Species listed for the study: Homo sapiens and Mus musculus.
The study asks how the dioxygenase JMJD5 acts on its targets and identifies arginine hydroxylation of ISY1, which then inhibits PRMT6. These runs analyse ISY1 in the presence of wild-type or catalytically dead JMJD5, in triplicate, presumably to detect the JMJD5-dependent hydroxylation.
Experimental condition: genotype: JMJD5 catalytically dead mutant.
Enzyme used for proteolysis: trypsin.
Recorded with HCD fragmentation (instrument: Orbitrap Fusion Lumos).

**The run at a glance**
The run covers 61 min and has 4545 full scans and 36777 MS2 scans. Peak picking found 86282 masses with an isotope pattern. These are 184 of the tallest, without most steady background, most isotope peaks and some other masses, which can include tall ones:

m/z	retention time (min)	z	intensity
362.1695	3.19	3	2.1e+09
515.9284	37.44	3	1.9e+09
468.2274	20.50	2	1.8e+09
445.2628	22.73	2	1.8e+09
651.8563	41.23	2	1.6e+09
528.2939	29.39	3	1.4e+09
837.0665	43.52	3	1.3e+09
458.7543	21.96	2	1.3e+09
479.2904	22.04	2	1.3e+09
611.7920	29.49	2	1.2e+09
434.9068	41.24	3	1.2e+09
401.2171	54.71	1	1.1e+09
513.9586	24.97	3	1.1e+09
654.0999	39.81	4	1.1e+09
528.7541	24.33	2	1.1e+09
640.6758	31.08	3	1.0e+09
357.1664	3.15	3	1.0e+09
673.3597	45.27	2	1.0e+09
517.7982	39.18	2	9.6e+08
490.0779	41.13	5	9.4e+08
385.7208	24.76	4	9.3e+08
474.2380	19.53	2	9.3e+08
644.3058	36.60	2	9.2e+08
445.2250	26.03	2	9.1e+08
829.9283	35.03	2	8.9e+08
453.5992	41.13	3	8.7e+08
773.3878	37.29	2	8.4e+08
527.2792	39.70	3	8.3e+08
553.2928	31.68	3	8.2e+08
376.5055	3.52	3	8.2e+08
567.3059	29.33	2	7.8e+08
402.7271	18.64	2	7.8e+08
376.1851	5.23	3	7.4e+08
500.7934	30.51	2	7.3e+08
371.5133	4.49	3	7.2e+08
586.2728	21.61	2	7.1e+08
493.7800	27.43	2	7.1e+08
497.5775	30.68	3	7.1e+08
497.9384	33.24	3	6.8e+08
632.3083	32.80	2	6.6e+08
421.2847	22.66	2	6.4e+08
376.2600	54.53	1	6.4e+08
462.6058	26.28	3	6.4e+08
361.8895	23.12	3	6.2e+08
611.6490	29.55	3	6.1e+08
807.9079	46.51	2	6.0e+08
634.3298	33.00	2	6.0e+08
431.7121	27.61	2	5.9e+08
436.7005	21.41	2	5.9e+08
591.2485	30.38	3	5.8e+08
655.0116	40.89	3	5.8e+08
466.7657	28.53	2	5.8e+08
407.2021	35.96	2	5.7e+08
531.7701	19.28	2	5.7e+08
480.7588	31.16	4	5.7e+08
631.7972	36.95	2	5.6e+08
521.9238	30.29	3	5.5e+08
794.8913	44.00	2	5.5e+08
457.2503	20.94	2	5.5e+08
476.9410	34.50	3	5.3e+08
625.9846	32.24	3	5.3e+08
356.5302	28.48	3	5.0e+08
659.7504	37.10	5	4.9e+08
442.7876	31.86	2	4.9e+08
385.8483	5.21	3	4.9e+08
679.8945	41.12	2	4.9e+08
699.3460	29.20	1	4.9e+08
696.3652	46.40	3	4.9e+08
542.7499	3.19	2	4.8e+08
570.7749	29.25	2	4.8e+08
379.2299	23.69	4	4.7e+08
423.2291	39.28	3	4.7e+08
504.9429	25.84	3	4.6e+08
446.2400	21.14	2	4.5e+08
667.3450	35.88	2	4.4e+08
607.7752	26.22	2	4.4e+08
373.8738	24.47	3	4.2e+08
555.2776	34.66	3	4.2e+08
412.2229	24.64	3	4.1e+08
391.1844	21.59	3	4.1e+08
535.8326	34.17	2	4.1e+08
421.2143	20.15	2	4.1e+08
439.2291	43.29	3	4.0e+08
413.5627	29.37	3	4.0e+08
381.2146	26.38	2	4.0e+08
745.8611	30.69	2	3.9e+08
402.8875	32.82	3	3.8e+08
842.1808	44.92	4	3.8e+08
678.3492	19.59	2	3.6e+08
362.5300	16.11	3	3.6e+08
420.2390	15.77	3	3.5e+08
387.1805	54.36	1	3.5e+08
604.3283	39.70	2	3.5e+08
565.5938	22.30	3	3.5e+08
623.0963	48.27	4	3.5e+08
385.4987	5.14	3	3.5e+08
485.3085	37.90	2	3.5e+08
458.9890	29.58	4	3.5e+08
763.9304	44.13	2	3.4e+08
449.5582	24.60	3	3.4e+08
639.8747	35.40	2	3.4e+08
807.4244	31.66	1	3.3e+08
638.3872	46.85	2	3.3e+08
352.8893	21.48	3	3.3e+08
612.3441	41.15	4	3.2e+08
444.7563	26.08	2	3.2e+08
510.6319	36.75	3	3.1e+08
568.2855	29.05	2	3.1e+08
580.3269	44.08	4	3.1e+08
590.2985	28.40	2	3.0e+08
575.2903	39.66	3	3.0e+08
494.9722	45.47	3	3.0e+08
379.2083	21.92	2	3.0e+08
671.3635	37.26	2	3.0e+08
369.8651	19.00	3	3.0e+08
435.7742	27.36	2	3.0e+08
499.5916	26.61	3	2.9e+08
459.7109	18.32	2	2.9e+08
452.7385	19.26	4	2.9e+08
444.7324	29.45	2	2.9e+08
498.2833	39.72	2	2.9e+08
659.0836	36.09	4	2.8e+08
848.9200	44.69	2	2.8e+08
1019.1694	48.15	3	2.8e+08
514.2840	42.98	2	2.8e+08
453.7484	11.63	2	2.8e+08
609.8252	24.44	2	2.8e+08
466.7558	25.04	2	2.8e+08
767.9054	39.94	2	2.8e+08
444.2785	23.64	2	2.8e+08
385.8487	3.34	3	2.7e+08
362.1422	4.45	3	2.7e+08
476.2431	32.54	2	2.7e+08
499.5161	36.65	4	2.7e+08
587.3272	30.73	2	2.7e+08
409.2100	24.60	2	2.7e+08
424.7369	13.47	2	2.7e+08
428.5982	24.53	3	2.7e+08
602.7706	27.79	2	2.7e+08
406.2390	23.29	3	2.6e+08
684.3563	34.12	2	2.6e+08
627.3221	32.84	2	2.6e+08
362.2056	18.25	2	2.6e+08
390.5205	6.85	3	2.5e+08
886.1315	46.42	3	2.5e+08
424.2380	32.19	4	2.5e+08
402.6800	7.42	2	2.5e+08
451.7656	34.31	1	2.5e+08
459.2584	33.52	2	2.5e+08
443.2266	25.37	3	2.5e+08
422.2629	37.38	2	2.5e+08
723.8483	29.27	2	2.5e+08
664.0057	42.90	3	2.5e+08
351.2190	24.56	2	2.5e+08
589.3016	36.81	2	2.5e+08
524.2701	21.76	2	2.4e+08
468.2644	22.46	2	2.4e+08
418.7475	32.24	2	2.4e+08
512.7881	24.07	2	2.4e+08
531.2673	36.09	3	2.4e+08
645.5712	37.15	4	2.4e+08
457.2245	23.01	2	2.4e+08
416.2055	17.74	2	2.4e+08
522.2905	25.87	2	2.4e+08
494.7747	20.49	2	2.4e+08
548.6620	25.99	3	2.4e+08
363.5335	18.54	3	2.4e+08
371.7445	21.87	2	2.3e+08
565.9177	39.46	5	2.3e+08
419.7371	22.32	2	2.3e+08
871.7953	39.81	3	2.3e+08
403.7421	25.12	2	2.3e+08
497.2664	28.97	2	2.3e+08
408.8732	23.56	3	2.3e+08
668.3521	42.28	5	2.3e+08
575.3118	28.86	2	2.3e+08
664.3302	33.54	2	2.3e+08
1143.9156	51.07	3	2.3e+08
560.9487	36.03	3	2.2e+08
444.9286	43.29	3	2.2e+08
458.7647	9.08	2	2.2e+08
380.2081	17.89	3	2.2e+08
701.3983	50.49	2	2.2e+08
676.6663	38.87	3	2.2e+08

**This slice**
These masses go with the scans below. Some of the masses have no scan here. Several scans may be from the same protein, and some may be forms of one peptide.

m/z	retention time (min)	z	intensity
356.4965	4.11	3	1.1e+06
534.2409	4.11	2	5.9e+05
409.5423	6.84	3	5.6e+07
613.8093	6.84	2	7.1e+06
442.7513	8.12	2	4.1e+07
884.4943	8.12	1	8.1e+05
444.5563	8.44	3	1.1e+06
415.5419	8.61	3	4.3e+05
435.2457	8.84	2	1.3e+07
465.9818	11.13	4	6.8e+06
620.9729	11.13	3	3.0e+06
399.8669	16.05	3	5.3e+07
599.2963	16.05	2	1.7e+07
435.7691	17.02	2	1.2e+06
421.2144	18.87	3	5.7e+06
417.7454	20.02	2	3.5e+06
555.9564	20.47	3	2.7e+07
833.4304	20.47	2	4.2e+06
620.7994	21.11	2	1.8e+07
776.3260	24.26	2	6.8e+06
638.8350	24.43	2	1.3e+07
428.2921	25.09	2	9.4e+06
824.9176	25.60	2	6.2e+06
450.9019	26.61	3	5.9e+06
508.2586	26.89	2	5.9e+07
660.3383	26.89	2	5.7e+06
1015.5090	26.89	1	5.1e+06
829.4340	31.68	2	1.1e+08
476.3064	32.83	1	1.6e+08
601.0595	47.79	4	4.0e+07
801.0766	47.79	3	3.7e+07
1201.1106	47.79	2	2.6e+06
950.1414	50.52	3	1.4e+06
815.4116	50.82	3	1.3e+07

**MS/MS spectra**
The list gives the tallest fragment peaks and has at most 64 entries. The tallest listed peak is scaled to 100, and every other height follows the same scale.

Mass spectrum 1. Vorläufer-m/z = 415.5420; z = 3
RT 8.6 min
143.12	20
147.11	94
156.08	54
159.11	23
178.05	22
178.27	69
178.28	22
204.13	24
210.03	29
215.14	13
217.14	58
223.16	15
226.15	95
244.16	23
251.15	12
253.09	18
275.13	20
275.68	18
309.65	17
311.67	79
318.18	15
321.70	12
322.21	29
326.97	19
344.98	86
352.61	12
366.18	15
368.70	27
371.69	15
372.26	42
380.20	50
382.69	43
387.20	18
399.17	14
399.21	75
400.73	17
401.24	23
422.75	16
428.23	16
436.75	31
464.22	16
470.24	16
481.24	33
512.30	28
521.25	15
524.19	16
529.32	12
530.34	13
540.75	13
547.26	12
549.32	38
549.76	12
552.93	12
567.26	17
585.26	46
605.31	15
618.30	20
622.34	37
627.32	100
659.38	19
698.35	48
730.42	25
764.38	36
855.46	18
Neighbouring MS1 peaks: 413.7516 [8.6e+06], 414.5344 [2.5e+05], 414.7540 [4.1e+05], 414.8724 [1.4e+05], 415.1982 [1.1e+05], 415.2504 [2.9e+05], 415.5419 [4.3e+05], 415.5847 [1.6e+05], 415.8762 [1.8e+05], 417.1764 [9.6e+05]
Annotated peaks: 147.11 -> y1; 204.13 -> y2; 318.18 -> y3; 481.24 -> y4; 618.30 -> y5; 309.65 -> y5^2; 399.21 -> b3; 512.30 -> b4; 627.32 -> b5; 764.38 -> b6; 382.69 -> b6^2; 464.22 -> b7^2; 521.25 -> b8^2; 549.76 -> b9^2; 540.75 -> b9-18^2; 366.18 -> int. LDH
Candidates, best first: {"RQNLDHYNGK": "99%"}
Protein: Sickle tail protein homolog (KIAA1217, Q5T5P2)

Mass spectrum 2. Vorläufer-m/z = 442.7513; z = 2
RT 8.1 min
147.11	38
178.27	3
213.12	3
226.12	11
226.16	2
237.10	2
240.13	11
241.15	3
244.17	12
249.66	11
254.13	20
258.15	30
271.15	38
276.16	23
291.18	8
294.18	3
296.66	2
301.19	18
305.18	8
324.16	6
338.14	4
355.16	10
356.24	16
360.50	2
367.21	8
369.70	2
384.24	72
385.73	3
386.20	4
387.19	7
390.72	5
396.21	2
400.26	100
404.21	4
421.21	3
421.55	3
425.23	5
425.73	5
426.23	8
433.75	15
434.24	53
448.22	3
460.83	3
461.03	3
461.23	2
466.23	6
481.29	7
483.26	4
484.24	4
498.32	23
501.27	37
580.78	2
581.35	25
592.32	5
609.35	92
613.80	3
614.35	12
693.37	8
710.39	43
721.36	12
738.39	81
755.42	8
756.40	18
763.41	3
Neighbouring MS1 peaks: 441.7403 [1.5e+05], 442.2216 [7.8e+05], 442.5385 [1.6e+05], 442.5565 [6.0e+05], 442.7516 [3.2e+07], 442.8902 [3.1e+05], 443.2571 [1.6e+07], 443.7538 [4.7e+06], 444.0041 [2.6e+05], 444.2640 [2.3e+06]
Annotated peaks: 147.11 -> y1; 276.16 -> y2; 404.21 -> y3; 501.27 -> y4; 614.35 -> y5; 385.73 -> y6^2; 271.15 -> b2; 384.24 -> b3; 481.29 -> b4; 241.15 -> b4^2; 609.35 -> b5; 305.18 -> b5^2; 738.39 -> b6; 369.70 -> b6^2; 258.15 -> y2-18; 386.20 -> y3-18; 387.19 -> y3-17; 483.26 -> y4-18; 484.24 -> y4-17; 254.13 -> b2-17; 367.21 -> b3-17; 592.32 -> b5-17; 296.66 -> b5-17^2; 721.36 -> b6-17; 356.24 -> a3; 581.35 -> a5; 710.39 -> a6; 433.75 -> prec-18^2; 434.24 -> prec-17^2; 226.12 -> int. PQ; 355.16 -> int. PQE
Candidates, best first: {"NRIPQEK": "99%"}
Protein: Nuclear speckle splicing regulatory protein 1 (NSRP1, Q9H0G5)

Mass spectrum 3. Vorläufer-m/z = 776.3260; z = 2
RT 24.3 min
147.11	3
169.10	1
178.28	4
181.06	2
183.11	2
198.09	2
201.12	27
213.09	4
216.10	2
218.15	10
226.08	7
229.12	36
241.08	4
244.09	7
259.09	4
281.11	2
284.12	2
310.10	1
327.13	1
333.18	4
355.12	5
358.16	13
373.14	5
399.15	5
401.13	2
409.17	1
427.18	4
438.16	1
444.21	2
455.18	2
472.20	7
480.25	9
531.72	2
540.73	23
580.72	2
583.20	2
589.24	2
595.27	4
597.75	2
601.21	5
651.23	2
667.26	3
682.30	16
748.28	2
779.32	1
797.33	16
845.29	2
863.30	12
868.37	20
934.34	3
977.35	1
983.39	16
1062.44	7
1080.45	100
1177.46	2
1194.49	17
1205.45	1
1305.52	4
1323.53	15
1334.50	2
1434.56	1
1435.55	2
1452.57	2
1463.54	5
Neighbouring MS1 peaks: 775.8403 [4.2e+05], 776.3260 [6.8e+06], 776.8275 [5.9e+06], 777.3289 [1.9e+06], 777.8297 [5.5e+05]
Annotated peaks: 147.11 -> y1; 218.15 -> y2; 333.18 -> y3; 480.25 -> y4; 595.27 -> y5; 682.30 -> y6; 797.33 -> y7; 868.37 -> y8; 983.39 -> y9; 1080.45 -> y10; 540.73 -> y10^2; 1194.49 -> y11; 597.75 -> y11^2; 1323.53 -> y12; 1452.57 -> y13; 229.12 -> b2; 358.16 -> b3; 472.20 -> b4; 1334.50 -> b12; 779.32 -> y7-18; 1062.44 -> y10-18; 531.72 -> y10-18^2; 1177.46 -> y11-17; 589.24 -> y11-17^2; 1305.52 -> y12-18; 1434.56 -> y13-18; 1435.55 -> y13-17; 455.18 -> b4-17; 667.26 -> b6-17; 201.12 -> a2; 444.21 -> a4; 213.09 -> int. PD; 216.10 -> int. EN-28; 226.08 -> int. EN-18; 241.08 -> int. EE-18; 244.09 -> int. EN; 259.09 -> int. EE; 284.12 -> int. PDA; 327.13 -> int. NPD; 355.12 -> int. EEN-18; 373.14 -> int. EEN; 399.15 -> int. PDAD; 601.21 -> int. PDADSD
Candidates, best first: {"VEENPDADSDFDAK": "99%"}
Protein: Nuclear speckle splicing regulatory protein 1 (NSRP1, Q9H0G5)

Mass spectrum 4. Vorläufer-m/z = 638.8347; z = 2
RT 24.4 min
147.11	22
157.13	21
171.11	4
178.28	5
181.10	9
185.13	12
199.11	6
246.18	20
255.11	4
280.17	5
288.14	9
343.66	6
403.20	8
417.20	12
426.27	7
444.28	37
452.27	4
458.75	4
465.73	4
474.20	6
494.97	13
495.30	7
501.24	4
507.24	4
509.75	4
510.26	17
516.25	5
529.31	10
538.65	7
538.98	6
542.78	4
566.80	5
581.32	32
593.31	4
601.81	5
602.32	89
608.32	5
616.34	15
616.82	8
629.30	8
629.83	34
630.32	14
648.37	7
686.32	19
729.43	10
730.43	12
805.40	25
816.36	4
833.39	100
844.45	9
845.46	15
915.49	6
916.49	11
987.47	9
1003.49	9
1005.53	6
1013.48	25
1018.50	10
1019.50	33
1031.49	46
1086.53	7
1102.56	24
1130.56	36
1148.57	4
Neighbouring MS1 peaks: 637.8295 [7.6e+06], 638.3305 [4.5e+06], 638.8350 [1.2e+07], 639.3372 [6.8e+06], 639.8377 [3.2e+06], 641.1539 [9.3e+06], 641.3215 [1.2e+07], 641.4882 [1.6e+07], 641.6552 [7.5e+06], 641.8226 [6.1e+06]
Annotated peaks: 147.11 -> y1; 246.18 -> y2; 444.28 -> y4; 648.37 -> y6; 1005.53 -> y9; 581.32 -> y10^2; 501.24 -> b4; 629.30 -> b5; 686.32 -> b6; 343.66 -> b6^2; 833.39 -> b7; 417.20 -> b7^2; 465.73 -> b8^2; 1031.49 -> b9; 516.25 -> b9^2; 1130.56 -> b10; 426.27 -> y4-18; 255.11 -> b2-17; 816.36 -> b7-17; 1013.48 -> b9-18; 507.24 -> b9-18^2; 805.40 -> a7; 1003.49 -> a9; 1102.56 -> a10; 629.83 -> prec-18^2; 630.32 -> prec-17^2; 171.11 -> int. PT-28; 181.10 -> int. PT-18; 199.11 -> int. PT
Candidates, best first: {"DRTQQGFPTVK": "99%"}
Protein: Nuclear factor of activated T-cells 5 (NFAT5, O94916)

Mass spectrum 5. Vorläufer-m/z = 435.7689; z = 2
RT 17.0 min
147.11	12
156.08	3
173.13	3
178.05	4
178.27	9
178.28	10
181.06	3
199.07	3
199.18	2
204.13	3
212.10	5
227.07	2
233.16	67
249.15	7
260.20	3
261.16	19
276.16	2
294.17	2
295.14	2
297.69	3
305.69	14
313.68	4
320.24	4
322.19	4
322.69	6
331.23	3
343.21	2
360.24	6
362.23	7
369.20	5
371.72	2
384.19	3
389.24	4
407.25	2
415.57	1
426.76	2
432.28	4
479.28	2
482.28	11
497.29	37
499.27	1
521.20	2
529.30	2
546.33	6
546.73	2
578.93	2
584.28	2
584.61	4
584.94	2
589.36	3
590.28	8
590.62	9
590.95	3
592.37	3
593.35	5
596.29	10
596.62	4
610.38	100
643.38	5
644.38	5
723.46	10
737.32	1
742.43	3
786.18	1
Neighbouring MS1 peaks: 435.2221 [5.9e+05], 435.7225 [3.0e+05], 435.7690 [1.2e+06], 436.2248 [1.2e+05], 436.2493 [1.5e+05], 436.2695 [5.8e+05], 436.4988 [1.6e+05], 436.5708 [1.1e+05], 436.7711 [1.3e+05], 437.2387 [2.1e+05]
Annotated peaks: 147.11 -> y1; 204.13 -> y2; 360.24 -> y3; 497.29 -> y4; 249.15 -> y4^2; 610.38 -> y5; 305.69 -> y5^2; 723.46 -> y6; 362.23 -> y6^2; 261.16 -> b2; 343.21 -> y3-17; 479.28 -> y4-18; 593.35 -> y5-17; 233.16 -> a2; 426.76 -> prec-18^2; 294.17 -> int. HR; 407.25 -> int. IHR
Candidates, best first: {"FIIHRGK": "99%"}
Protein: Protein flightless-1 homolog (FLII, Q13045)

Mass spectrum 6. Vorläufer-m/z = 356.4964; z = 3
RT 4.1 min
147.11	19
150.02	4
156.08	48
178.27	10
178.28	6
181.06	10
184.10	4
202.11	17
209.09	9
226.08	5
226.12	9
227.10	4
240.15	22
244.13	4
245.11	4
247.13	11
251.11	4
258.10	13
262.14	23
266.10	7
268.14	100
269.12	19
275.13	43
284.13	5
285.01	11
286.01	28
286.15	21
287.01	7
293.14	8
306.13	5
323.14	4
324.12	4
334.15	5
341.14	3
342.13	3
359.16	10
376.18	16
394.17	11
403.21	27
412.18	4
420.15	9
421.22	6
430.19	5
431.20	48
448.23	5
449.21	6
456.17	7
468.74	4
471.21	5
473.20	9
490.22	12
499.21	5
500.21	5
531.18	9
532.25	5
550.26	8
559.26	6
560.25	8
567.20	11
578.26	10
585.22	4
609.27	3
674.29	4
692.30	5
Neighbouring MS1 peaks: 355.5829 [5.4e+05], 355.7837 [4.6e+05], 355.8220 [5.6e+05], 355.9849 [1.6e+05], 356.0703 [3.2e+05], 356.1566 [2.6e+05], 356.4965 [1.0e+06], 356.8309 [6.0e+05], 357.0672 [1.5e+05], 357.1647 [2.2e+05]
Annotated peaks: 147.11 -> y1; 262.14 -> y2; 376.18 -> y3; 490.22 -> y4; 286.15 -> b2; 449.21 -> b3; 578.26 -> b4; 692.30 -> b5; 244.13 -> y2-18; 245.11 -> y2-17; 359.16 -> y3-17; 473.20 -> y4-17; 268.14 -> b2-18; 269.12 -> b2-17; 431.20 -> b3-18; 560.25 -> b4-18; 674.29 -> b5-18; 421.22 -> a3; 550.26 -> a4
Candidates, best first: {"ERYENNDK": "99%"}
Protein: Nuclear speckle splicing regulatory protein 1 (NSRP1, Q9H0G5)

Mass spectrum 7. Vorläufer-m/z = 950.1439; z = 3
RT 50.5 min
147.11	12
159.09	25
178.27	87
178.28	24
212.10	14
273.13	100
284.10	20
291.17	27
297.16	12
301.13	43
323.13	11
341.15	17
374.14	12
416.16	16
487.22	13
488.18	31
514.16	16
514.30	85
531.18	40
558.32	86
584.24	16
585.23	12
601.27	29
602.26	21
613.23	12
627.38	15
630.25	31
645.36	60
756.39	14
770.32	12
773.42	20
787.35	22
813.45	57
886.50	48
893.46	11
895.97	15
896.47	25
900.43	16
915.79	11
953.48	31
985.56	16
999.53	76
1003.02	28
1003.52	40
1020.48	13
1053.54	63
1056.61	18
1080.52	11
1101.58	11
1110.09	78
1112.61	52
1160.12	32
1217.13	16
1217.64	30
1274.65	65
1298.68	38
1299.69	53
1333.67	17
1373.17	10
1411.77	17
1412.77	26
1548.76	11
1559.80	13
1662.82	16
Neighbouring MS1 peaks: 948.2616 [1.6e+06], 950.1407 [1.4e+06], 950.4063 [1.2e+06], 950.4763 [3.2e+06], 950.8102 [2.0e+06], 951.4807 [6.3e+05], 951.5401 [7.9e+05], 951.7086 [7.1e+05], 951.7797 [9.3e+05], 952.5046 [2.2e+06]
Annotated peaks: 147.11 -> y1; 291.17 -> y3; 558.32 -> y6; 645.36 -> y7; 773.42 -> y8; 886.50 -> y9; 985.56 -> y10; 1056.61 -> y11; 895.97 -> y17^2; 953.48 -> y18^2; 1003.02 -> y19^2; 1053.54 -> y20^2; 1110.09 -> y21^2; 1217.13 -> y23^2; 1274.65 -> y24^2; 301.13 -> b2; 416.16 -> b3; 531.18 -> b4; 630.25 -> b5; 756.39 -> y8-17; 1101.58 -> y21-17^2; 284.10 -> b2-17; 514.16 -> b4-17; 613.23 -> b5-17; 273.13 -> a2; 602.26 -> a5; 159.09 -> Imm-W; 896.47 -> y17^2 isotope; 1003.52 -> y19^2 isotope; 1217.64 -> y23^2 isotope
Candidates, best first: {"NWDDVLTVDYTRNAEAVLQSPGLSGK": "99%"}
Protein: Protein flightless-1 homolog (FLII, Q13045)

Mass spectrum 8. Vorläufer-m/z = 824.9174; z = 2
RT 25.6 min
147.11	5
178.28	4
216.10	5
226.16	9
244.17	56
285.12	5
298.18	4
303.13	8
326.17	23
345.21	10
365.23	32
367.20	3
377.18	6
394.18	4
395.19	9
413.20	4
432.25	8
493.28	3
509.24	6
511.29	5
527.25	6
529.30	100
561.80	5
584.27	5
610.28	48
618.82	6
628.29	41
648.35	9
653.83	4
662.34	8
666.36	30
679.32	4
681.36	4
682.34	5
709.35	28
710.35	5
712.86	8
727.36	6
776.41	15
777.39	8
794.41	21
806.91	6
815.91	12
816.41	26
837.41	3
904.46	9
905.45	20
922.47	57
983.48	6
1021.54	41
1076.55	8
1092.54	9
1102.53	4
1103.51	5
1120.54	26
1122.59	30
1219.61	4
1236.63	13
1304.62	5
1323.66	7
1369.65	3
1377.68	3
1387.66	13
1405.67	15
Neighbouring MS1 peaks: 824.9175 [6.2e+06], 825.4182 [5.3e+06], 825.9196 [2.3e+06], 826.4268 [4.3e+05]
Annotated peaks: 147.11 -> y1; 244.17 -> y2; 345.21 -> y3; 432.25 -> y4; 529.30 -> y5; 666.36 -> y6; 794.41 -> y7; 922.47 -> y8; 1021.54 -> y9; 1122.59 -> y10; 561.80 -> y10^2; 1236.63 -> y11; 618.82 -> y11^2; 1323.66 -> y12; 662.34 -> y12^2; 712.86 -> y13^2; 326.17 -> b3; 413.20 -> b4; 527.25 -> b5; 628.29 -> b6; 727.36 -> b7; 983.48 -> b9; 1120.54 -> b10; 1304.62 -> b12; 1405.67 -> b13; 226.16 -> y2-18; 511.29 -> y5-18; 648.35 -> y6-18; 776.41 -> y7-18; 777.39 -> y7-17; 904.46 -> y8-18; 905.45 -> y8-17; 1219.61 -> y11-17; 653.83 -> y12-17^2; 395.19 -> b4-18; 509.24 -> b5-18; 610.28 -> b6-18; 709.35 -> b7-18; 837.41 -> b8-18; 1102.53 -> b10-18; 1103.51 -> b10-17; 1387.66 -> b13-18; 298.18 -> a3; 1092.54 -> a10; 1377.68 -> a13; 815.91 -> prec-18^2; 816.41 -> prec-17^2; 216.10 -> int. NT; 285.12 -> int. TSN-18; 303.13 -> int. TSN; 394.18 -> int. QQH
Candidates, best first: {"[-17.0265]-QLTSNTVQQHPSTPK": "99%"}
Protein: Nuclear factor of activated T-cells 5 (NFAT5, O94916)

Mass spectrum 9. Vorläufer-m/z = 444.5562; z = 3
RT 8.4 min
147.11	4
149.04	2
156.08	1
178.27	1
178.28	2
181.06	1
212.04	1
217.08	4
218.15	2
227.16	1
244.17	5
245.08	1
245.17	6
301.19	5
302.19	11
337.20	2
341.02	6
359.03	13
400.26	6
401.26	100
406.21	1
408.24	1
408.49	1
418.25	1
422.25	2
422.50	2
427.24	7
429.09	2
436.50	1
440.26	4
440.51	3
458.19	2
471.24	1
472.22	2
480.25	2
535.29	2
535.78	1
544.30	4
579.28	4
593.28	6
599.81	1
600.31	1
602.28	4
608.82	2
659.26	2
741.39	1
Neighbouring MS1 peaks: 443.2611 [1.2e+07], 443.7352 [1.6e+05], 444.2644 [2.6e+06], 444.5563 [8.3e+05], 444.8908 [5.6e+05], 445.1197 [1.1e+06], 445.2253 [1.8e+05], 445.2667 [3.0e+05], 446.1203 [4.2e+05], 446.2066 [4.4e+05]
Annotated peaks: 147.11 -> y1; 337.20 -> y5^2; 544.30 -> y8^2; 608.82 -> y9^2; 406.21 -> y9^3; 245.08 -> b2; 659.26 -> b5; 472.22 -> b7^2; 593.28 -> b9^2; 535.29 -> y8-18^2; 535.78 -> y8-17^2; 599.81 -> y9-18^2; 600.31 -> y9-17^2; 217.08 -> a2
Candidates, best first: {"DEEREQRLEK": "90%"}
Protein: Pre-mRNA-splicing factor CWC25 homolog (CWC25, Q9NXE8)

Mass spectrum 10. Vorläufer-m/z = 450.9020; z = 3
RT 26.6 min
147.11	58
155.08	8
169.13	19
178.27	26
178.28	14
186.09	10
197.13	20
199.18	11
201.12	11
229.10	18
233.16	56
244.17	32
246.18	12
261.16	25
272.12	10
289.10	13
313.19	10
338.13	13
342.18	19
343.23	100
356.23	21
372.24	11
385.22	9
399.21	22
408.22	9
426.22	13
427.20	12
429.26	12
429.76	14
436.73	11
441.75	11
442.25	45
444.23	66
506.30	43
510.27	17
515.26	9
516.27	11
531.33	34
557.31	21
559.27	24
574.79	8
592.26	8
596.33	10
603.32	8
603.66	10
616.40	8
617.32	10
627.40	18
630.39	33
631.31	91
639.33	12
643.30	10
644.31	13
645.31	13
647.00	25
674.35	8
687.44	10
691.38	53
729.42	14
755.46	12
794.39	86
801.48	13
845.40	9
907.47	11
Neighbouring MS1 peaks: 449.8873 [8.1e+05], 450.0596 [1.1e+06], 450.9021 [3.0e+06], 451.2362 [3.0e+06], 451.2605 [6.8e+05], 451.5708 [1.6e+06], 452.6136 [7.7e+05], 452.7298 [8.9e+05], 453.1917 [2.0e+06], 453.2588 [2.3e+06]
Annotated peaks: 147.11 -> y1; 246.18 -> y2; 343.23 -> y3; 506.30 -> y4; 691.38 -> y6; 794.39 -> y7; 907.47 -> y8; 313.19 -> b3; 444.23 -> b4; 557.31 -> b5; 845.40 -> b8; 674.35 -> y6-17; 426.22 -> b4-18; 427.20 -> b4-17; 289.10 -> int. CGQ; 342.18 -> int. PML
Candidates, best first: {"KSPMLCGQYPVK": "99%"}
Protein: Nuclear factor of activated T-cells 5 (NFAT5, O94916)

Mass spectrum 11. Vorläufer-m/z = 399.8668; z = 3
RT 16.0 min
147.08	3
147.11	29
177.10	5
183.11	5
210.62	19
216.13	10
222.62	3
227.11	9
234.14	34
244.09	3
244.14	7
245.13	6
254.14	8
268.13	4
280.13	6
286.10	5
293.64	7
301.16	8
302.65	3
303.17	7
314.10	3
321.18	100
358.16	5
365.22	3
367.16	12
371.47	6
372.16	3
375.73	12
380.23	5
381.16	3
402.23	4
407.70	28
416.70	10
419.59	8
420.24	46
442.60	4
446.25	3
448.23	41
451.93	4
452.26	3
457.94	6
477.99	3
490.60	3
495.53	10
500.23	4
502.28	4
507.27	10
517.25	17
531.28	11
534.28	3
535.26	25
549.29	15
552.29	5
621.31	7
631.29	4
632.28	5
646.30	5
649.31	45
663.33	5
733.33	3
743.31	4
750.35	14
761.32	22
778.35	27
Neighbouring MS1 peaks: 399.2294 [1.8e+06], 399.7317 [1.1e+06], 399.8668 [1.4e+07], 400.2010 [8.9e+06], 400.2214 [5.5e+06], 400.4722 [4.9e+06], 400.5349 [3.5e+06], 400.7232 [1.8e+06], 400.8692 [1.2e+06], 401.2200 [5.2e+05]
Annotated peaks: 147.11 -> y1; 234.14 -> y2; 321.18 -> y3; 420.24 -> y4; 549.29 -> y5; 663.33 -> y6; 244.14 -> b2; 301.16 -> b3; 448.23 -> b4; 535.26 -> b5; 268.13 -> b5^2; 649.31 -> b6; 778.35 -> b7; 216.13 -> y2-18; 303.17 -> y3-18; 402.23 -> y4-18; 531.28 -> y5-18; 646.30 -> y6-17; 733.33 -> y7-17; 227.11 -> b2-17; 517.25 -> b5-18; 631.29 -> b6-18; 632.28 -> b6-17; 761.32 -> b7-17; 381.16 -> b7-17^2; 507.27 -> a5; 621.31 -> a6; 750.35 -> a7; 244.09 -> int. NE
Candidates, best first: {"SRGFSNEVSSK": "99%"}
Protein: Nuclear speckle splicing regulatory protein 1 (NSRP1, Q9H0G5)

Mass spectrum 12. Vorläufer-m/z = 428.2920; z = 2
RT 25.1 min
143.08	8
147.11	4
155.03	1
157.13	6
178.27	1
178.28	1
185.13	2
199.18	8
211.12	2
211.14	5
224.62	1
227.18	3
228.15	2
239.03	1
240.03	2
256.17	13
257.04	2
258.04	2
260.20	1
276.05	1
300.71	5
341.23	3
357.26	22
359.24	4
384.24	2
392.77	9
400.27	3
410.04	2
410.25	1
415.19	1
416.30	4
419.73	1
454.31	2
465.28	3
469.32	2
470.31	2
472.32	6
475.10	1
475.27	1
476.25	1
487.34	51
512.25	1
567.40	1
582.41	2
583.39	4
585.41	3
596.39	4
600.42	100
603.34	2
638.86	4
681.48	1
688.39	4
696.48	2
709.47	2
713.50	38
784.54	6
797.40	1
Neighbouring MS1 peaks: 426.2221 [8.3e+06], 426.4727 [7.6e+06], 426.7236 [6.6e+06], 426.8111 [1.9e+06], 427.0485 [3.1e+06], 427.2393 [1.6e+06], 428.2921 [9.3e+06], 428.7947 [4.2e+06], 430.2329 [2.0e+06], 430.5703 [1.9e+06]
Annotated peaks: 147.11 -> y1; 260.20 -> y2; 416.30 -> y3; 487.34 -> y4; 600.42 -> y5; 300.71 -> y5^2; 713.50 -> y6; 357.26 -> y6^2; 784.54 -> y7; 392.77 -> y7^2; 143.08 -> b2; 256.17 -> b3; 596.39 -> b6; 709.47 -> b7; 469.32 -> y4-18; 470.31 -> y4-17; 583.39 -> y5-17; 696.48 -> y6-17; 681.48 -> a7; 157.13 -> int. AI-28; 185.13 -> int. AI; 199.18 -> int. IL-28; 227.18 -> int. IL; 228.15 -> int. AR; 341.23 -> int. LAR; 454.31 -> int. ILAR
Candidates, best first: {"AAILARIK": "99%"}
Protein: Stearoyl-CoA desaturase (SCD, O00767)

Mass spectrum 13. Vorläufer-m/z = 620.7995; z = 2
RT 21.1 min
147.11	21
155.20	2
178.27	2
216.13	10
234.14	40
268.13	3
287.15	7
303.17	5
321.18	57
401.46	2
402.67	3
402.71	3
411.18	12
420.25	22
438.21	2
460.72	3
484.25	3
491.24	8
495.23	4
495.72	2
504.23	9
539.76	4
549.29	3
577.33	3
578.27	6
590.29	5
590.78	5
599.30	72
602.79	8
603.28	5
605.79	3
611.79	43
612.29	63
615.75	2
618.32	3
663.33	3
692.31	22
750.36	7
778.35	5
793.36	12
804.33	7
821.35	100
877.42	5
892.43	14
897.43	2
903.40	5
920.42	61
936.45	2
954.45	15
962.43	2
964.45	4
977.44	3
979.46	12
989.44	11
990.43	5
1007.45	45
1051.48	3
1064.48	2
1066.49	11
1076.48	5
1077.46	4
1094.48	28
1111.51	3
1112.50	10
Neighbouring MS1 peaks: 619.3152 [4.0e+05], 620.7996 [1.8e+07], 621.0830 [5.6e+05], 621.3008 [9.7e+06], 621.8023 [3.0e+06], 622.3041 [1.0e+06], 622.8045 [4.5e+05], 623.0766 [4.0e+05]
Compared with scan 11, the neutral mass is about 43.01 Da heavier. The peaks in common include scan 11's y1, y2, y3, y4, y5 and y6. Moved by the same mass: scan 11's b2 to 287.15, b4 to 491.24, b5 to 578.27, b6 to 692.31, b7 to 821.35.
Annotated peaks: 147.11 -> y1; 234.14 -> y2; 321.18 -> y3; 420.25 -> y4; 549.29 -> y5; 663.33 -> y6; 750.36 -> y7; 897.43 -> y8; 954.45 -> y9; 287.15 -> b2; 491.24 -> b4; 578.27 -> b5; 692.31 -> b6; 821.35 -> b7; 411.18 -> b7^2; 920.42 -> b8; 460.72 -> b8^2; 1007.45 -> b9; 504.23 -> b9^2; 1094.48 -> b10; 216.13 -> y2-18; 303.17 -> y3-18; 936.45 -> y9-18; 804.33 -> b7-17; 402.67 -> b7-17^2; 903.40 -> b8-17; 989.44 -> b9-18; 990.43 -> b9-17; 495.23 -> b9-18^2; 495.72 -> b9-17^2; 1076.48 -> b10-18; 1077.46 -> b10-17; 793.36 -> a7; 892.43 -> a8; 979.46 -> a9; 1066.49 -> a10; 611.79 -> prec-18^2; 612.29 -> prec-17^2
Candidates, best first: {"[+43.0058]-SRGFSNEVSSK": "80%", "something unlisted": "20%"}
Protein: Nuclear speckle splicing regulatory protein 1 (NSRP1, Q9H0G5), if the peptide is right

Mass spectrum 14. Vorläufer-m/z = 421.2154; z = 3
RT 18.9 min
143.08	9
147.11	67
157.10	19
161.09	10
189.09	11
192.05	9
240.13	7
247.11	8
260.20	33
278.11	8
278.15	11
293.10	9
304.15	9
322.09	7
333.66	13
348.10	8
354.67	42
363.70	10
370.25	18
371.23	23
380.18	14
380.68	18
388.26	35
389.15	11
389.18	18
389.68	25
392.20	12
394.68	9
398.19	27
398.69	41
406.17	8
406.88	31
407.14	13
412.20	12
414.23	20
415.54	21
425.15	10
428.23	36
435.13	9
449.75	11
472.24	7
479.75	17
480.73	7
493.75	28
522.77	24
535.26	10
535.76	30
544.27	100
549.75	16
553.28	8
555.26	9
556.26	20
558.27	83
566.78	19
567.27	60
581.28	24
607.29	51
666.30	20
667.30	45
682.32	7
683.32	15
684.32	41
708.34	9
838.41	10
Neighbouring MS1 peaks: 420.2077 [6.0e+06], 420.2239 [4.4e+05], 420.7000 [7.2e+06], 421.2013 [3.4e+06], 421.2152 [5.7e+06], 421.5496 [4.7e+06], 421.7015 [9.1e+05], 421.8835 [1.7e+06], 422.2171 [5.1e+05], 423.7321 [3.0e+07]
Annotated peaks: 147.11 -> y1; 553.28 -> y8^2; 157.10 -> b1; 363.70 -> b5^2; 428.23 -> b6^2; 493.75 -> b7^2; 558.27 -> b8^2; 389.18 -> y3-18; 480.73 -> y7-17^2; 544.27 -> y8-18^2; 838.41 -> b6-17; 549.75 -> b8-17^2; 415.54 -> prec-17^3
Candidates, best first: {"[+43.0058]-IQREREMEK": "85%", "something unlisted": "15%"}
Protein: Nuclear speckle splicing regulatory protein 1 (NSRP1, Q9H0G5)

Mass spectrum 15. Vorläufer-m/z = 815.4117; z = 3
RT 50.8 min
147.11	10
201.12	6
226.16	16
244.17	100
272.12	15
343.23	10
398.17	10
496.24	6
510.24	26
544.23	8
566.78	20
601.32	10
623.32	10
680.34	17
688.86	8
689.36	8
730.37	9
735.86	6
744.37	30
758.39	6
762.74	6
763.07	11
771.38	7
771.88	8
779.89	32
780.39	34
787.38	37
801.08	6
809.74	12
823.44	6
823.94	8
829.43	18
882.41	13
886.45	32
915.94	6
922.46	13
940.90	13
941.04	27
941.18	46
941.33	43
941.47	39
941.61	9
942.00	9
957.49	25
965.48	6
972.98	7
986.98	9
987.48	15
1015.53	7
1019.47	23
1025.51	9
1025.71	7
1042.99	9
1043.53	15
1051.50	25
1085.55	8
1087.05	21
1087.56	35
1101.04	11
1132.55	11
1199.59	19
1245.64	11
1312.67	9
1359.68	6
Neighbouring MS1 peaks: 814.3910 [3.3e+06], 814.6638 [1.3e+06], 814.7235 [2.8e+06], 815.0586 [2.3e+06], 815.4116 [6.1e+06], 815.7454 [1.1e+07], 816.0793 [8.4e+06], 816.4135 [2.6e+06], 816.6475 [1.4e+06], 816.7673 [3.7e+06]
Annotated peaks: 147.11 -> y1; 244.17 -> y2; 343.23 -> y3; 601.32 -> y5; 787.38 -> y7; 886.45 -> y8; 957.49 -> y9; 1085.55 -> y10; 1199.59 -> y11; 1312.67 -> y12; 1087.05 -> y19^2; 762.74 -> y20^3; 272.12 -> b2; 882.41 -> b7; 1019.47 -> b8; 510.24 -> b8^2; 1132.55 -> b9; 566.78 -> b9^2; 1245.64 -> b10; 623.32 -> b10^2; 1359.68 -> b11; 680.34 -> b11^2; 744.37 -> b12^2; 779.89 -> b13^2; 829.43 -> b14^2; 922.46 -> b16^2; 986.98 -> b17^2; 1051.50 -> b18^2; 1101.04 -> b19^2; 226.16 -> y2-18; 398.17 -> b4-18; 735.86 -> b12-17^2; 771.38 -> b13-17^2; 1042.99 -> b18-17^2; 809.74 -> prec-17^3; 201.12 -> int. LS; 763.07 -> y20^3 isotope; 771.88 -> b13-17^2 isotope; 780.39 -> b13^2 isotope; 987.48 -> b17^2 isotope; 1087.56 -> y19^2 isotope
Candidates, best first: {"[+43.0058]-DLSGFYRHLLNQAVGEEEVPK": "80%", "something unlisted": "20%"}
Protein: Nuclear speckle splicing regulatory protein 1 (NSRP1, Q9H0G5), if the peptide is right

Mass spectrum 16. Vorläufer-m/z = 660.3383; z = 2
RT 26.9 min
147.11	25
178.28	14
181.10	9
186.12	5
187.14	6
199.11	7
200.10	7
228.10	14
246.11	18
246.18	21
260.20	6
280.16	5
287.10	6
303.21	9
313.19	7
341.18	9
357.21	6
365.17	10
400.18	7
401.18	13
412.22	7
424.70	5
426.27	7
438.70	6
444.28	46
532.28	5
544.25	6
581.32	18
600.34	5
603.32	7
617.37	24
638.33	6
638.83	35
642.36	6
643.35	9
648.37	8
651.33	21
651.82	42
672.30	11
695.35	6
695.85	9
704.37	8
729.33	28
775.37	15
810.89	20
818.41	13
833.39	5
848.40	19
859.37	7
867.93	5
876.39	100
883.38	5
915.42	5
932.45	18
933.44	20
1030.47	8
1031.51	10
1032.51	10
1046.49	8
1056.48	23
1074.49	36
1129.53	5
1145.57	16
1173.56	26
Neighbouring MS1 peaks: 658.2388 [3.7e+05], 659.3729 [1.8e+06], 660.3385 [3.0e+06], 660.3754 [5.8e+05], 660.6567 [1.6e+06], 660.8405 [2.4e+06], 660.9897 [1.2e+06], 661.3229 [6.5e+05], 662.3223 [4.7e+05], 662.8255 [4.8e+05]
Relative to scan 4, this peptide measures about 43.01 Da heavier. Recurring here: that scan's y1, y2, y4, y6 and y10^2. Shifted by that mass, divided by the ion's charge: that scan's b4 to 544.25, b5 to 672.30, b6 to 729.33, b6^2 to 365.17, b7 to 876.39.
Annotated peaks: 147.11 -> y1; 246.18 -> y2; 444.28 -> y4; 648.37 -> y6; 581.32 -> y10^2; 544.25 -> b4; 672.30 -> b5; 729.33 -> b6; 365.17 -> b6^2; 876.39 -> b7; 438.70 -> b7^2; 1074.49 -> b9; 1173.56 -> b10; 426.27 -> y4-18; 859.37 -> b7-17; 1056.48 -> b9-18; 848.40 -> a7; 1046.49 -> a9; 1145.57 -> a10; 651.33 -> prec-18^2; 651.82 -> prec-17^2; 181.10 -> int. PT-18; 199.11 -> int. PT
Candidates, best first: {"[+43.0058]-DRTQQGFPTVK": "55%", "something unlisted": "45%"}
Protein: Nuclear factor of activated T-cells 5 (NFAT5, O94916), if the peptide is right

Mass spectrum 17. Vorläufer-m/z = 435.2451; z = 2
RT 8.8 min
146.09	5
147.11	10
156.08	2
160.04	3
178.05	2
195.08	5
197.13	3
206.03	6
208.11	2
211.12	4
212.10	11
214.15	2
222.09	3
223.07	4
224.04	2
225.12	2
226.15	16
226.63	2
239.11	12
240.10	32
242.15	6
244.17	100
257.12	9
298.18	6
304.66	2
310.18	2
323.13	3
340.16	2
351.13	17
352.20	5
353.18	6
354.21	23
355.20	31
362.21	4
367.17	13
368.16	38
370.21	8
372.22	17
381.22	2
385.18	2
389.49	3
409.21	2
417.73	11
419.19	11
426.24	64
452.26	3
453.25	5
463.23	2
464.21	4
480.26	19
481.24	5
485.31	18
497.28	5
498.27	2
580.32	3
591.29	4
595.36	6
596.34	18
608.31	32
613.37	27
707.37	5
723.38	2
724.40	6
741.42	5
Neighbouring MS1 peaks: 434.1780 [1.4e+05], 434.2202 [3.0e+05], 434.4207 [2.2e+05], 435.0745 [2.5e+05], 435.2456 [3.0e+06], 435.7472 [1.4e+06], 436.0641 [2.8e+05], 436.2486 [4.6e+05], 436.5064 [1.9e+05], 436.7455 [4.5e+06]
Annotated peaks: 147.11 -> y1; 244.17 -> y2; 372.22 -> y3; 485.31 -> y4; 613.37 -> y5; 741.42 -> y6; 257.12 -> b2; 385.18 -> b3; 498.27 -> b4; 723.38 -> b6; 226.15 -> y2-18; 354.21 -> y3-18; 355.20 -> y3-17; 596.34 -> y5-17; 724.40 -> y6-17; 239.11 -> b2-18; 240.10 -> b2-17; 367.17 -> b3-18; 368.16 -> b3-17; 480.26 -> b4-18; 481.24 -> b4-17; 608.31 -> b5-18; 426.24 -> prec-18^2; 214.15 -> int. QI-28; 242.15 -> int. QI; 370.21 -> int. QQI
Candidates, best first: {"QQQIQPK": "50%", "QQQLQPK": "50%"}
I/L variants: identical fragment masses.
Protein: Nuclear factor of activated T-cells 5 (NFAT5, O94916)

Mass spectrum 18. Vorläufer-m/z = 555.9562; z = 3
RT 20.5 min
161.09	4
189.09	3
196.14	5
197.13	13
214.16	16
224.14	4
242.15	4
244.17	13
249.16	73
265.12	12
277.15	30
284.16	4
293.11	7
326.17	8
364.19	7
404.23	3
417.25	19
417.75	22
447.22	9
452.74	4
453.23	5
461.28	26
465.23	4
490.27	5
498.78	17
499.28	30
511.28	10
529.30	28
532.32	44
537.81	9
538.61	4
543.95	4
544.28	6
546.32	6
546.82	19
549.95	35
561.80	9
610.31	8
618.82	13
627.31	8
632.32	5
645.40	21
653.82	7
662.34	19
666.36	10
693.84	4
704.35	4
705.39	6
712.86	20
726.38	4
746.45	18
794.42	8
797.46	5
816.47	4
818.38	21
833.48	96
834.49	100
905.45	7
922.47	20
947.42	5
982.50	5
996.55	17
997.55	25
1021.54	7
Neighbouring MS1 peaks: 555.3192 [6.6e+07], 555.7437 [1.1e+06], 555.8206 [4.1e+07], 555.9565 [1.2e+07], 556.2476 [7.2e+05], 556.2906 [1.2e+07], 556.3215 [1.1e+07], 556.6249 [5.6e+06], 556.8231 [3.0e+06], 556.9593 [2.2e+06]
Compared with scan 8, this peptide measures about 17.03 Da heavier. The peaks in common include that scan's y6, y7, y8, y9, y10^2, y11^2, y12^2 and y13^2.
Annotated peaks: 244.17 -> y2; 529.30 -> y5; 666.36 -> y6; 794.42 -> y7; 922.47 -> y8; 1021.54 -> y9; 511.28 -> y9^2; 561.80 -> y10^2; 618.82 -> y11^2; 662.34 -> y12^2; 712.86 -> y13^2; 242.15 -> b2; 905.45 -> y8-17; 452.74 -> y8-18^2; 453.23 -> y8-17^2; 610.31 -> y11-17^2; 653.82 -> y12-17^2; 704.35 -> y13-17^2; 224.14 -> b2-18; 326.17 -> b3-17; 627.31 -> b6-18; 726.38 -> b7-18; 982.50 -> b9-18; 214.16 -> a2; 549.95 -> prec-18^3
Candidates, best first: {"QLTSNTVQQHPSTPK": "99%"}
Protein: Nuclear factor of activated T-cells 5 (NFAT5, O94916)

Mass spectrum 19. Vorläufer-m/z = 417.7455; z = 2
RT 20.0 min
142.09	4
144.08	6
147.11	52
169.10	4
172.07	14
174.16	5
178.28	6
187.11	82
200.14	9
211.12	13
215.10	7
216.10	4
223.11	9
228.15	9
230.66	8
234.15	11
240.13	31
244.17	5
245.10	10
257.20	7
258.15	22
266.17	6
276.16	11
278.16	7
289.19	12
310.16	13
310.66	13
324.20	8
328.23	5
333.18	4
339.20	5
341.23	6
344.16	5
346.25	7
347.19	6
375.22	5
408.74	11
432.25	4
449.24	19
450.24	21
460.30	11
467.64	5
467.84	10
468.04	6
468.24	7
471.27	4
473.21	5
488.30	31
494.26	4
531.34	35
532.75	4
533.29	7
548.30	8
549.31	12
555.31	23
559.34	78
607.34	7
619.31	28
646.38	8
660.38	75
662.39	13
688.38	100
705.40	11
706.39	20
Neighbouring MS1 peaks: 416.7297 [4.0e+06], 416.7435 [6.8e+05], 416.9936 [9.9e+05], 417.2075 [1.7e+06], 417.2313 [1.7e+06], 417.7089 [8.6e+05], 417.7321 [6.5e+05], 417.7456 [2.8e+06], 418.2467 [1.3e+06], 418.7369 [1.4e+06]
Annotated peaks: 147.11 -> y1; 276.16 -> y2; 347.19 -> y3; 494.26 -> y4; 607.34 -> y5; 228.15 -> b2; 341.23 -> b3; 488.30 -> b4; 559.34 -> b5; 688.38 -> b6; 258.15 -> y2-18; 211.12 -> b2-17; 324.20 -> b3-17; 471.27 -> b4-17; 460.30 -> a4; 531.34 -> a5; 660.38 -> a6; 408.74 -> prec-18^2
Candidates, best first: {"ARLFAEK": "99%"}
Protein: Protein flightless-1 homolog (FLII, Q13045)

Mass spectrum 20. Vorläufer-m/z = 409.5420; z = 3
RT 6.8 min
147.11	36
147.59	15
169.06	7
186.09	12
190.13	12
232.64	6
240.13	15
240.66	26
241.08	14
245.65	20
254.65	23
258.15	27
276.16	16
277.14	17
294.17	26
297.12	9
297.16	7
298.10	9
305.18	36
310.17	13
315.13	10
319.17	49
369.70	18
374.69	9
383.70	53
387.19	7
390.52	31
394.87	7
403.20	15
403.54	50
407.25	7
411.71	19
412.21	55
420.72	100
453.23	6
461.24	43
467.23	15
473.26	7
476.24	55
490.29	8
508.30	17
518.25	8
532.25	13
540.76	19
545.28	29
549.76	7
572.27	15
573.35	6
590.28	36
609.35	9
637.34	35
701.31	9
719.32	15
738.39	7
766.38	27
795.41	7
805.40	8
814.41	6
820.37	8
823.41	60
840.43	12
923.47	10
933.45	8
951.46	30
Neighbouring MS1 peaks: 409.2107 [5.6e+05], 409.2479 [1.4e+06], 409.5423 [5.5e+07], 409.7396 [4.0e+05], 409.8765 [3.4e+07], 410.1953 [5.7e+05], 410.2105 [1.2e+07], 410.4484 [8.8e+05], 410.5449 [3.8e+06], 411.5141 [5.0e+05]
Annotated peaks: 147.11 -> y1; 276.16 -> y2; 461.24 -> y4; 590.28 -> y5; 719.32 -> y6; 820.37 -> y7; 933.45 -> y8; 467.23 -> y8^2; 545.28 -> y9^2; 294.17 -> b2; 147.59 -> b2^2; 407.25 -> b3; 508.30 -> b4; 254.65 -> b4^2; 637.34 -> b5; 319.17 -> b5^2; 766.38 -> b6; 383.70 -> b6^2; 823.41 -> b7; 412.21 -> b7^2; 951.46 -> b8; 476.24 -> b8^2; 540.76 -> b9^2; 258.15 -> y2-18; 387.19 -> y3-17; 572.27 -> y5-18; 701.31 -> y6-18; 277.14 -> b2-17; 490.29 -> b4-18; 245.65 -> b4-18^2; 310.17 -> b5-18^2; 374.69 -> b6-18^2; 805.40 -> b7-18; 403.20 -> b7-18^2; 532.25 -> b9-17^2; 609.35 -> a5; 738.39 -> a6; 795.41 -> a7; 923.47 -> a8; 403.54 -> prec-18^3; 186.09 -> int. GQ; 297.12 -> int. EGQ-18; 315.13 -> int. EGQ
Candidates, best first: {"HRLTEEGQEK": "99%"}
Protein: Nuclear speckle splicing regulatory protein 1 (NSRP1, Q9H0G5)

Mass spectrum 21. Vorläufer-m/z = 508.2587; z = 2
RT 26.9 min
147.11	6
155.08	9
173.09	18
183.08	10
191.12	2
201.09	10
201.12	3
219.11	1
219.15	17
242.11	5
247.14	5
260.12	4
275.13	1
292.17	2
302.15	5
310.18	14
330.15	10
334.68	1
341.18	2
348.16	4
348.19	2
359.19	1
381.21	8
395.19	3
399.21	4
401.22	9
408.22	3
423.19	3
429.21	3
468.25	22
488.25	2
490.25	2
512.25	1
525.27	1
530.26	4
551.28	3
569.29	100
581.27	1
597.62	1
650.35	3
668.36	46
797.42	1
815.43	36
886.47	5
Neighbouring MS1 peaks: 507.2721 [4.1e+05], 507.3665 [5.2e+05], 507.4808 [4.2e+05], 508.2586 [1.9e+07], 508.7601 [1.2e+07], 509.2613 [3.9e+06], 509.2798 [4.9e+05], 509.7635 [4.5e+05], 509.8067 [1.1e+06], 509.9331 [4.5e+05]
Annotated peaks: 147.11 -> y1; 310.18 -> y2; 381.21 -> y3; 468.25 -> y4; 569.29 -> y5; 668.36 -> y6; 334.68 -> y6^2; 815.43 -> y7; 408.22 -> y7^2; 886.47 -> y8; 201.09 -> b2; 348.16 -> b3; 292.17 -> y2-18; 551.28 -> y5-18; 650.35 -> y6-18; 797.42 -> y7-18; 399.21 -> y7-18^2; 183.08 -> b2-18; 330.15 -> b3-18; 429.21 -> b4-18; 530.26 -> b5-18; 173.09 -> a2; 191.12 -> int. AF-28; 201.12 -> int. VT; 219.11 -> int. AF; 219.15 -> int. FV-28; 242.11 -> int. TSA-18; 247.14 -> int. FV; 260.12 -> int. TSA; 348.19 -> int. FVT; 359.19 -> int. VTSA; 423.19 -> int. TSAY
Candidates, best first: {"EAFVTSAYK": "99%"}
Protein: Nuclear speckle splicing regulatory protein 1 (NSRP1, Q9H0G5)

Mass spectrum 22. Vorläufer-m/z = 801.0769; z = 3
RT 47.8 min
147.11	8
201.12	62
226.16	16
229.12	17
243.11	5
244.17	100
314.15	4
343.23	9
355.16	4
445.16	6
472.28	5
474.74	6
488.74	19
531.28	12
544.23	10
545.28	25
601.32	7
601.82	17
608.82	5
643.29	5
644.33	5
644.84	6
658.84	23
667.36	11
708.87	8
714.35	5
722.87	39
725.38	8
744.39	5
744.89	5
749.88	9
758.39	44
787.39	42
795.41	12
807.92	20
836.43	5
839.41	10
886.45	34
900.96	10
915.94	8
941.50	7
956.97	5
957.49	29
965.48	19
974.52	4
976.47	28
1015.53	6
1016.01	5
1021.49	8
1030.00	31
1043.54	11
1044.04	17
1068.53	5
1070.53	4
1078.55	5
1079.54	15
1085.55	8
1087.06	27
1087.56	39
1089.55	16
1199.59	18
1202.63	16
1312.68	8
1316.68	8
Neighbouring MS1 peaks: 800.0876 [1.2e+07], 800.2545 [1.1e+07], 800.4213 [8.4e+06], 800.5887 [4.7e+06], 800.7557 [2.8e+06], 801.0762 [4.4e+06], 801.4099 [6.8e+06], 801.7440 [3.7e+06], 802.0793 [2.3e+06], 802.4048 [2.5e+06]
Annotated peaks: 147.11 -> y1; 244.17 -> y2; 343.23 -> y3; 472.28 -> y4; 601.32 -> y5; 787.39 -> y7; 886.45 -> y8; 957.49 -> y9; 1085.55 -> y10; 1199.59 -> y11; 1312.68 -> y12; 941.50 -> y16^2; 1043.54 -> y18^2; 1087.06 -> y19^2; 229.12 -> b2; 839.41 -> b7; 976.47 -> b8; 488.74 -> b8^2; 1089.55 -> b9; 545.28 -> b9^2; 1202.63 -> b10; 601.82 -> b10^2; 1316.68 -> b11; 658.84 -> b11^2; 722.87 -> b12^2; 758.39 -> b13^2; 807.92 -> b14^2; 836.43 -> b15^2; 900.96 -> b16^2; 965.48 -> b17^2; 1030.00 -> b18^2; 1079.54 -> b19^2; 226.16 -> y2-18; 1068.53 -> y10-17; 1078.55 -> y19-17^2; 355.16 -> b4-18; 714.35 -> b12-17^2; 749.88 -> b13-17^2; 956.97 -> b17-17^2; 1021.49 -> b18-17^2; 1070.53 -> b19-18^2; 201.12 -> a2; 795.41 -> prec-17^3; 243.11 -> int. NQ; 314.15 -> int. NQA; 445.16 -> int. GEEE; 1044.04 -> y18^2 isotope; 1087.56 -> y19^2 isotope
Candidates, best first: {"DLSGFYRHLLNQAVGEEEVPK": "99%"}
Protein: Nuclear speckle splicing regulatory protein 1 (NSRP1, Q9H0G5)

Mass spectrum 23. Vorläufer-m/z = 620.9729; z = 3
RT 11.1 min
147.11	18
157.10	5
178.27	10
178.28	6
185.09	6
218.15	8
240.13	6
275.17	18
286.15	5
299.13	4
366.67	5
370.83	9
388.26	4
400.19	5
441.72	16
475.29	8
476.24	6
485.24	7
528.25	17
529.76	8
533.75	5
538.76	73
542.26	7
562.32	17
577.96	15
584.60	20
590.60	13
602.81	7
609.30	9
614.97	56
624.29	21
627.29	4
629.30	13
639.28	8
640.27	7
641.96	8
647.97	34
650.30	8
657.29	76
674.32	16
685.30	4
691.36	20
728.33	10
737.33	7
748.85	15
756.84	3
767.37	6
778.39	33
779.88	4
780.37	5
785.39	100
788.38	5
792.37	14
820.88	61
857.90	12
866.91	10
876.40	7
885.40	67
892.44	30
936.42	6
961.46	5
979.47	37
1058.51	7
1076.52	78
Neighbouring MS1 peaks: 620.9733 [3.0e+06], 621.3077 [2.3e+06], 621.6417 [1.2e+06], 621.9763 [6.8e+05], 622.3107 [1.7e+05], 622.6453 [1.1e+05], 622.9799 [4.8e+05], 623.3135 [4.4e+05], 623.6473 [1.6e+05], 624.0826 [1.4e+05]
Annotated peaks: 147.11 -> y1; 218.15 -> y2; 275.17 -> y3; 388.26 -> y4; 475.29 -> y5; 562.32 -> y6; 691.36 -> y7; 778.39 -> y8; 892.44 -> y9; 979.47 -> y10; 1076.52 -> y11; 538.76 -> y11^2; 602.81 -> y12^2; 788.38 -> y15^2; 577.96 -> y16^3; 286.15 -> b2; 400.19 -> b3; 528.25 -> b4; 657.29 -> b5; 785.39 -> b6; 441.72 -> b7^2; 485.24 -> b8^2; 542.26 -> b9^2; 650.30 -> b11^2; 737.33 -> b13^2; 857.90 -> b16^2; 961.46 -> y10-18; 1058.51 -> y11-18; 529.76 -> y11-18^2; 779.88 -> y15-17^2; 639.28 -> b5-18; 640.27 -> b5-17; 767.37 -> b6-18; 476.24 -> b8-18^2; 533.75 -> b9-17^2; 685.30 -> b12-17^2; 728.33 -> b13-18^2; 629.30 -> a5; 614.97 -> prec-18^3; 157.10 -> int. PS-28; 185.09 -> int. PS; 299.13 -> int. PSN; 780.37 -> y15-17^2 isotope
Candidates, best first: {"ERNQEKPSNSESSLGAK": "99%"}
Protein: Nuclear speckle splicing regulatory protein 1 (NSRP1, Q9H0G5)

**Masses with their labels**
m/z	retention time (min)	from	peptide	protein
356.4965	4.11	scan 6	ERYENNDK	NSRP1
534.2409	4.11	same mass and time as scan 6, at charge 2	ERYENNDK	NSRP1
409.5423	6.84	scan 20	HRLTEEGQEK	NSRP1
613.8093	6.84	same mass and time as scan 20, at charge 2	HRLTEEGQEK	NSRP1
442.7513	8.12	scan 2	NRIPQEK	NSRP1
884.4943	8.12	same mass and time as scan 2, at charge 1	NRIPQEK	NSRP1
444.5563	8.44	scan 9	DEEREQRLEK	CWC25
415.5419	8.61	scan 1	RQNLDHYNGK	KIAA1217
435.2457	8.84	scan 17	QQQIQPK (I or L uncertain)	NFAT5
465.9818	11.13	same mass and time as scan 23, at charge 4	ERNQEKPSNSESSLGAK	NSRP1
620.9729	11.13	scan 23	ERNQEKPSNSESSLGAK	NSRP1
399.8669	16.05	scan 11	SRGFSNEVSSK	NSRP1
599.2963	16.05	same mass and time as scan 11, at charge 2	SRGFSNEVSSK	NSRP1
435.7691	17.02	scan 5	FIIHRGK	FLII
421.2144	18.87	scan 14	[+43.0058]-IQREREMEK	NSRP1
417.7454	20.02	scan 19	ARLFAEK	FLII
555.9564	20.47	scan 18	QLTSNTVQQHPSTPK	NFAT5
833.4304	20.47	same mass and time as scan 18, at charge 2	QLTSNTVQQHPSTPK	NFAT5
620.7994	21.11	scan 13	[+43.0058]-SRGFSNEVSSK (uncertain)	NSRP1, if the peptide is right
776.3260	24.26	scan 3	VEENPDADSDFDAK	NSRP1
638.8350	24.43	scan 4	DRTQQGFPTVK	NFAT5
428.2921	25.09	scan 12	AAILARIK	SCD
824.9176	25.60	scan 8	[-17.0265]-QLTSNTVQQHPSTPK	NFAT5
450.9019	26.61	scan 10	KSPMLCGQYPVK	NFAT5
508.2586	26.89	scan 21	EAFVTSAYK	NSRP1
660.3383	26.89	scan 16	[+43.0058]-DRTQQGFPTVK (uncertain)	NFAT5, if the peptide is right
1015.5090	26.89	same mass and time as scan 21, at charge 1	EAFVTSAYK	NSRP1
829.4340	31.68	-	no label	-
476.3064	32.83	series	probably a PEG-type polymer or detergent, one of a series 44.026 Da apart in neutral mass	-
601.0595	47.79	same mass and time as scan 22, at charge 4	DLSGFYRHLLNQAVGEEEVPK	NSRP1
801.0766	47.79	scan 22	DLSGFYRHLLNQAVGEEEVPK	NSRP1
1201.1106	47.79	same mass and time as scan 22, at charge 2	DLSGFYRHLLNQAVGEEEVPK	NSRP1
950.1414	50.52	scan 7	NWDDVLTVDYTRNAEAVLQSPGLSGK	FLII
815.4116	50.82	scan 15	[+43.0058]-DLSGFYRHLLNQAVGEEEVPK (uncertain)	NSRP1, if the peptide is right

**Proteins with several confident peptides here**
- Scans 2, 3, 6, 11, 14, 20, 21, 22 and 23: 9 peptides of Nuclear speckle splicing regulatory protein 1 (NSRP1, Q9H0G5). These scans cover residues 126-134, 141-149, 179-199, 214-231, 240-253, 426-433 and 483-509 of its 558 residues. Scans 13 and 15 may belong here too.
- Scans 4, 8, 10, 17 and 18: 4 peptides of Nuclear factor of activated T-cells 5 (NFAT5, O94916). These scans cover residues 123-137, 265-276, 307-317 and 662-668 of its 1531 residues. Scan 16 may belong here too.
- Scans 5, 7 and 19: 3 peptides of Protein flightless-1 homolog (FLII, Q13045). These scans cover residues 672-678, 837-862 and 1038-1044 of its 1269 residues.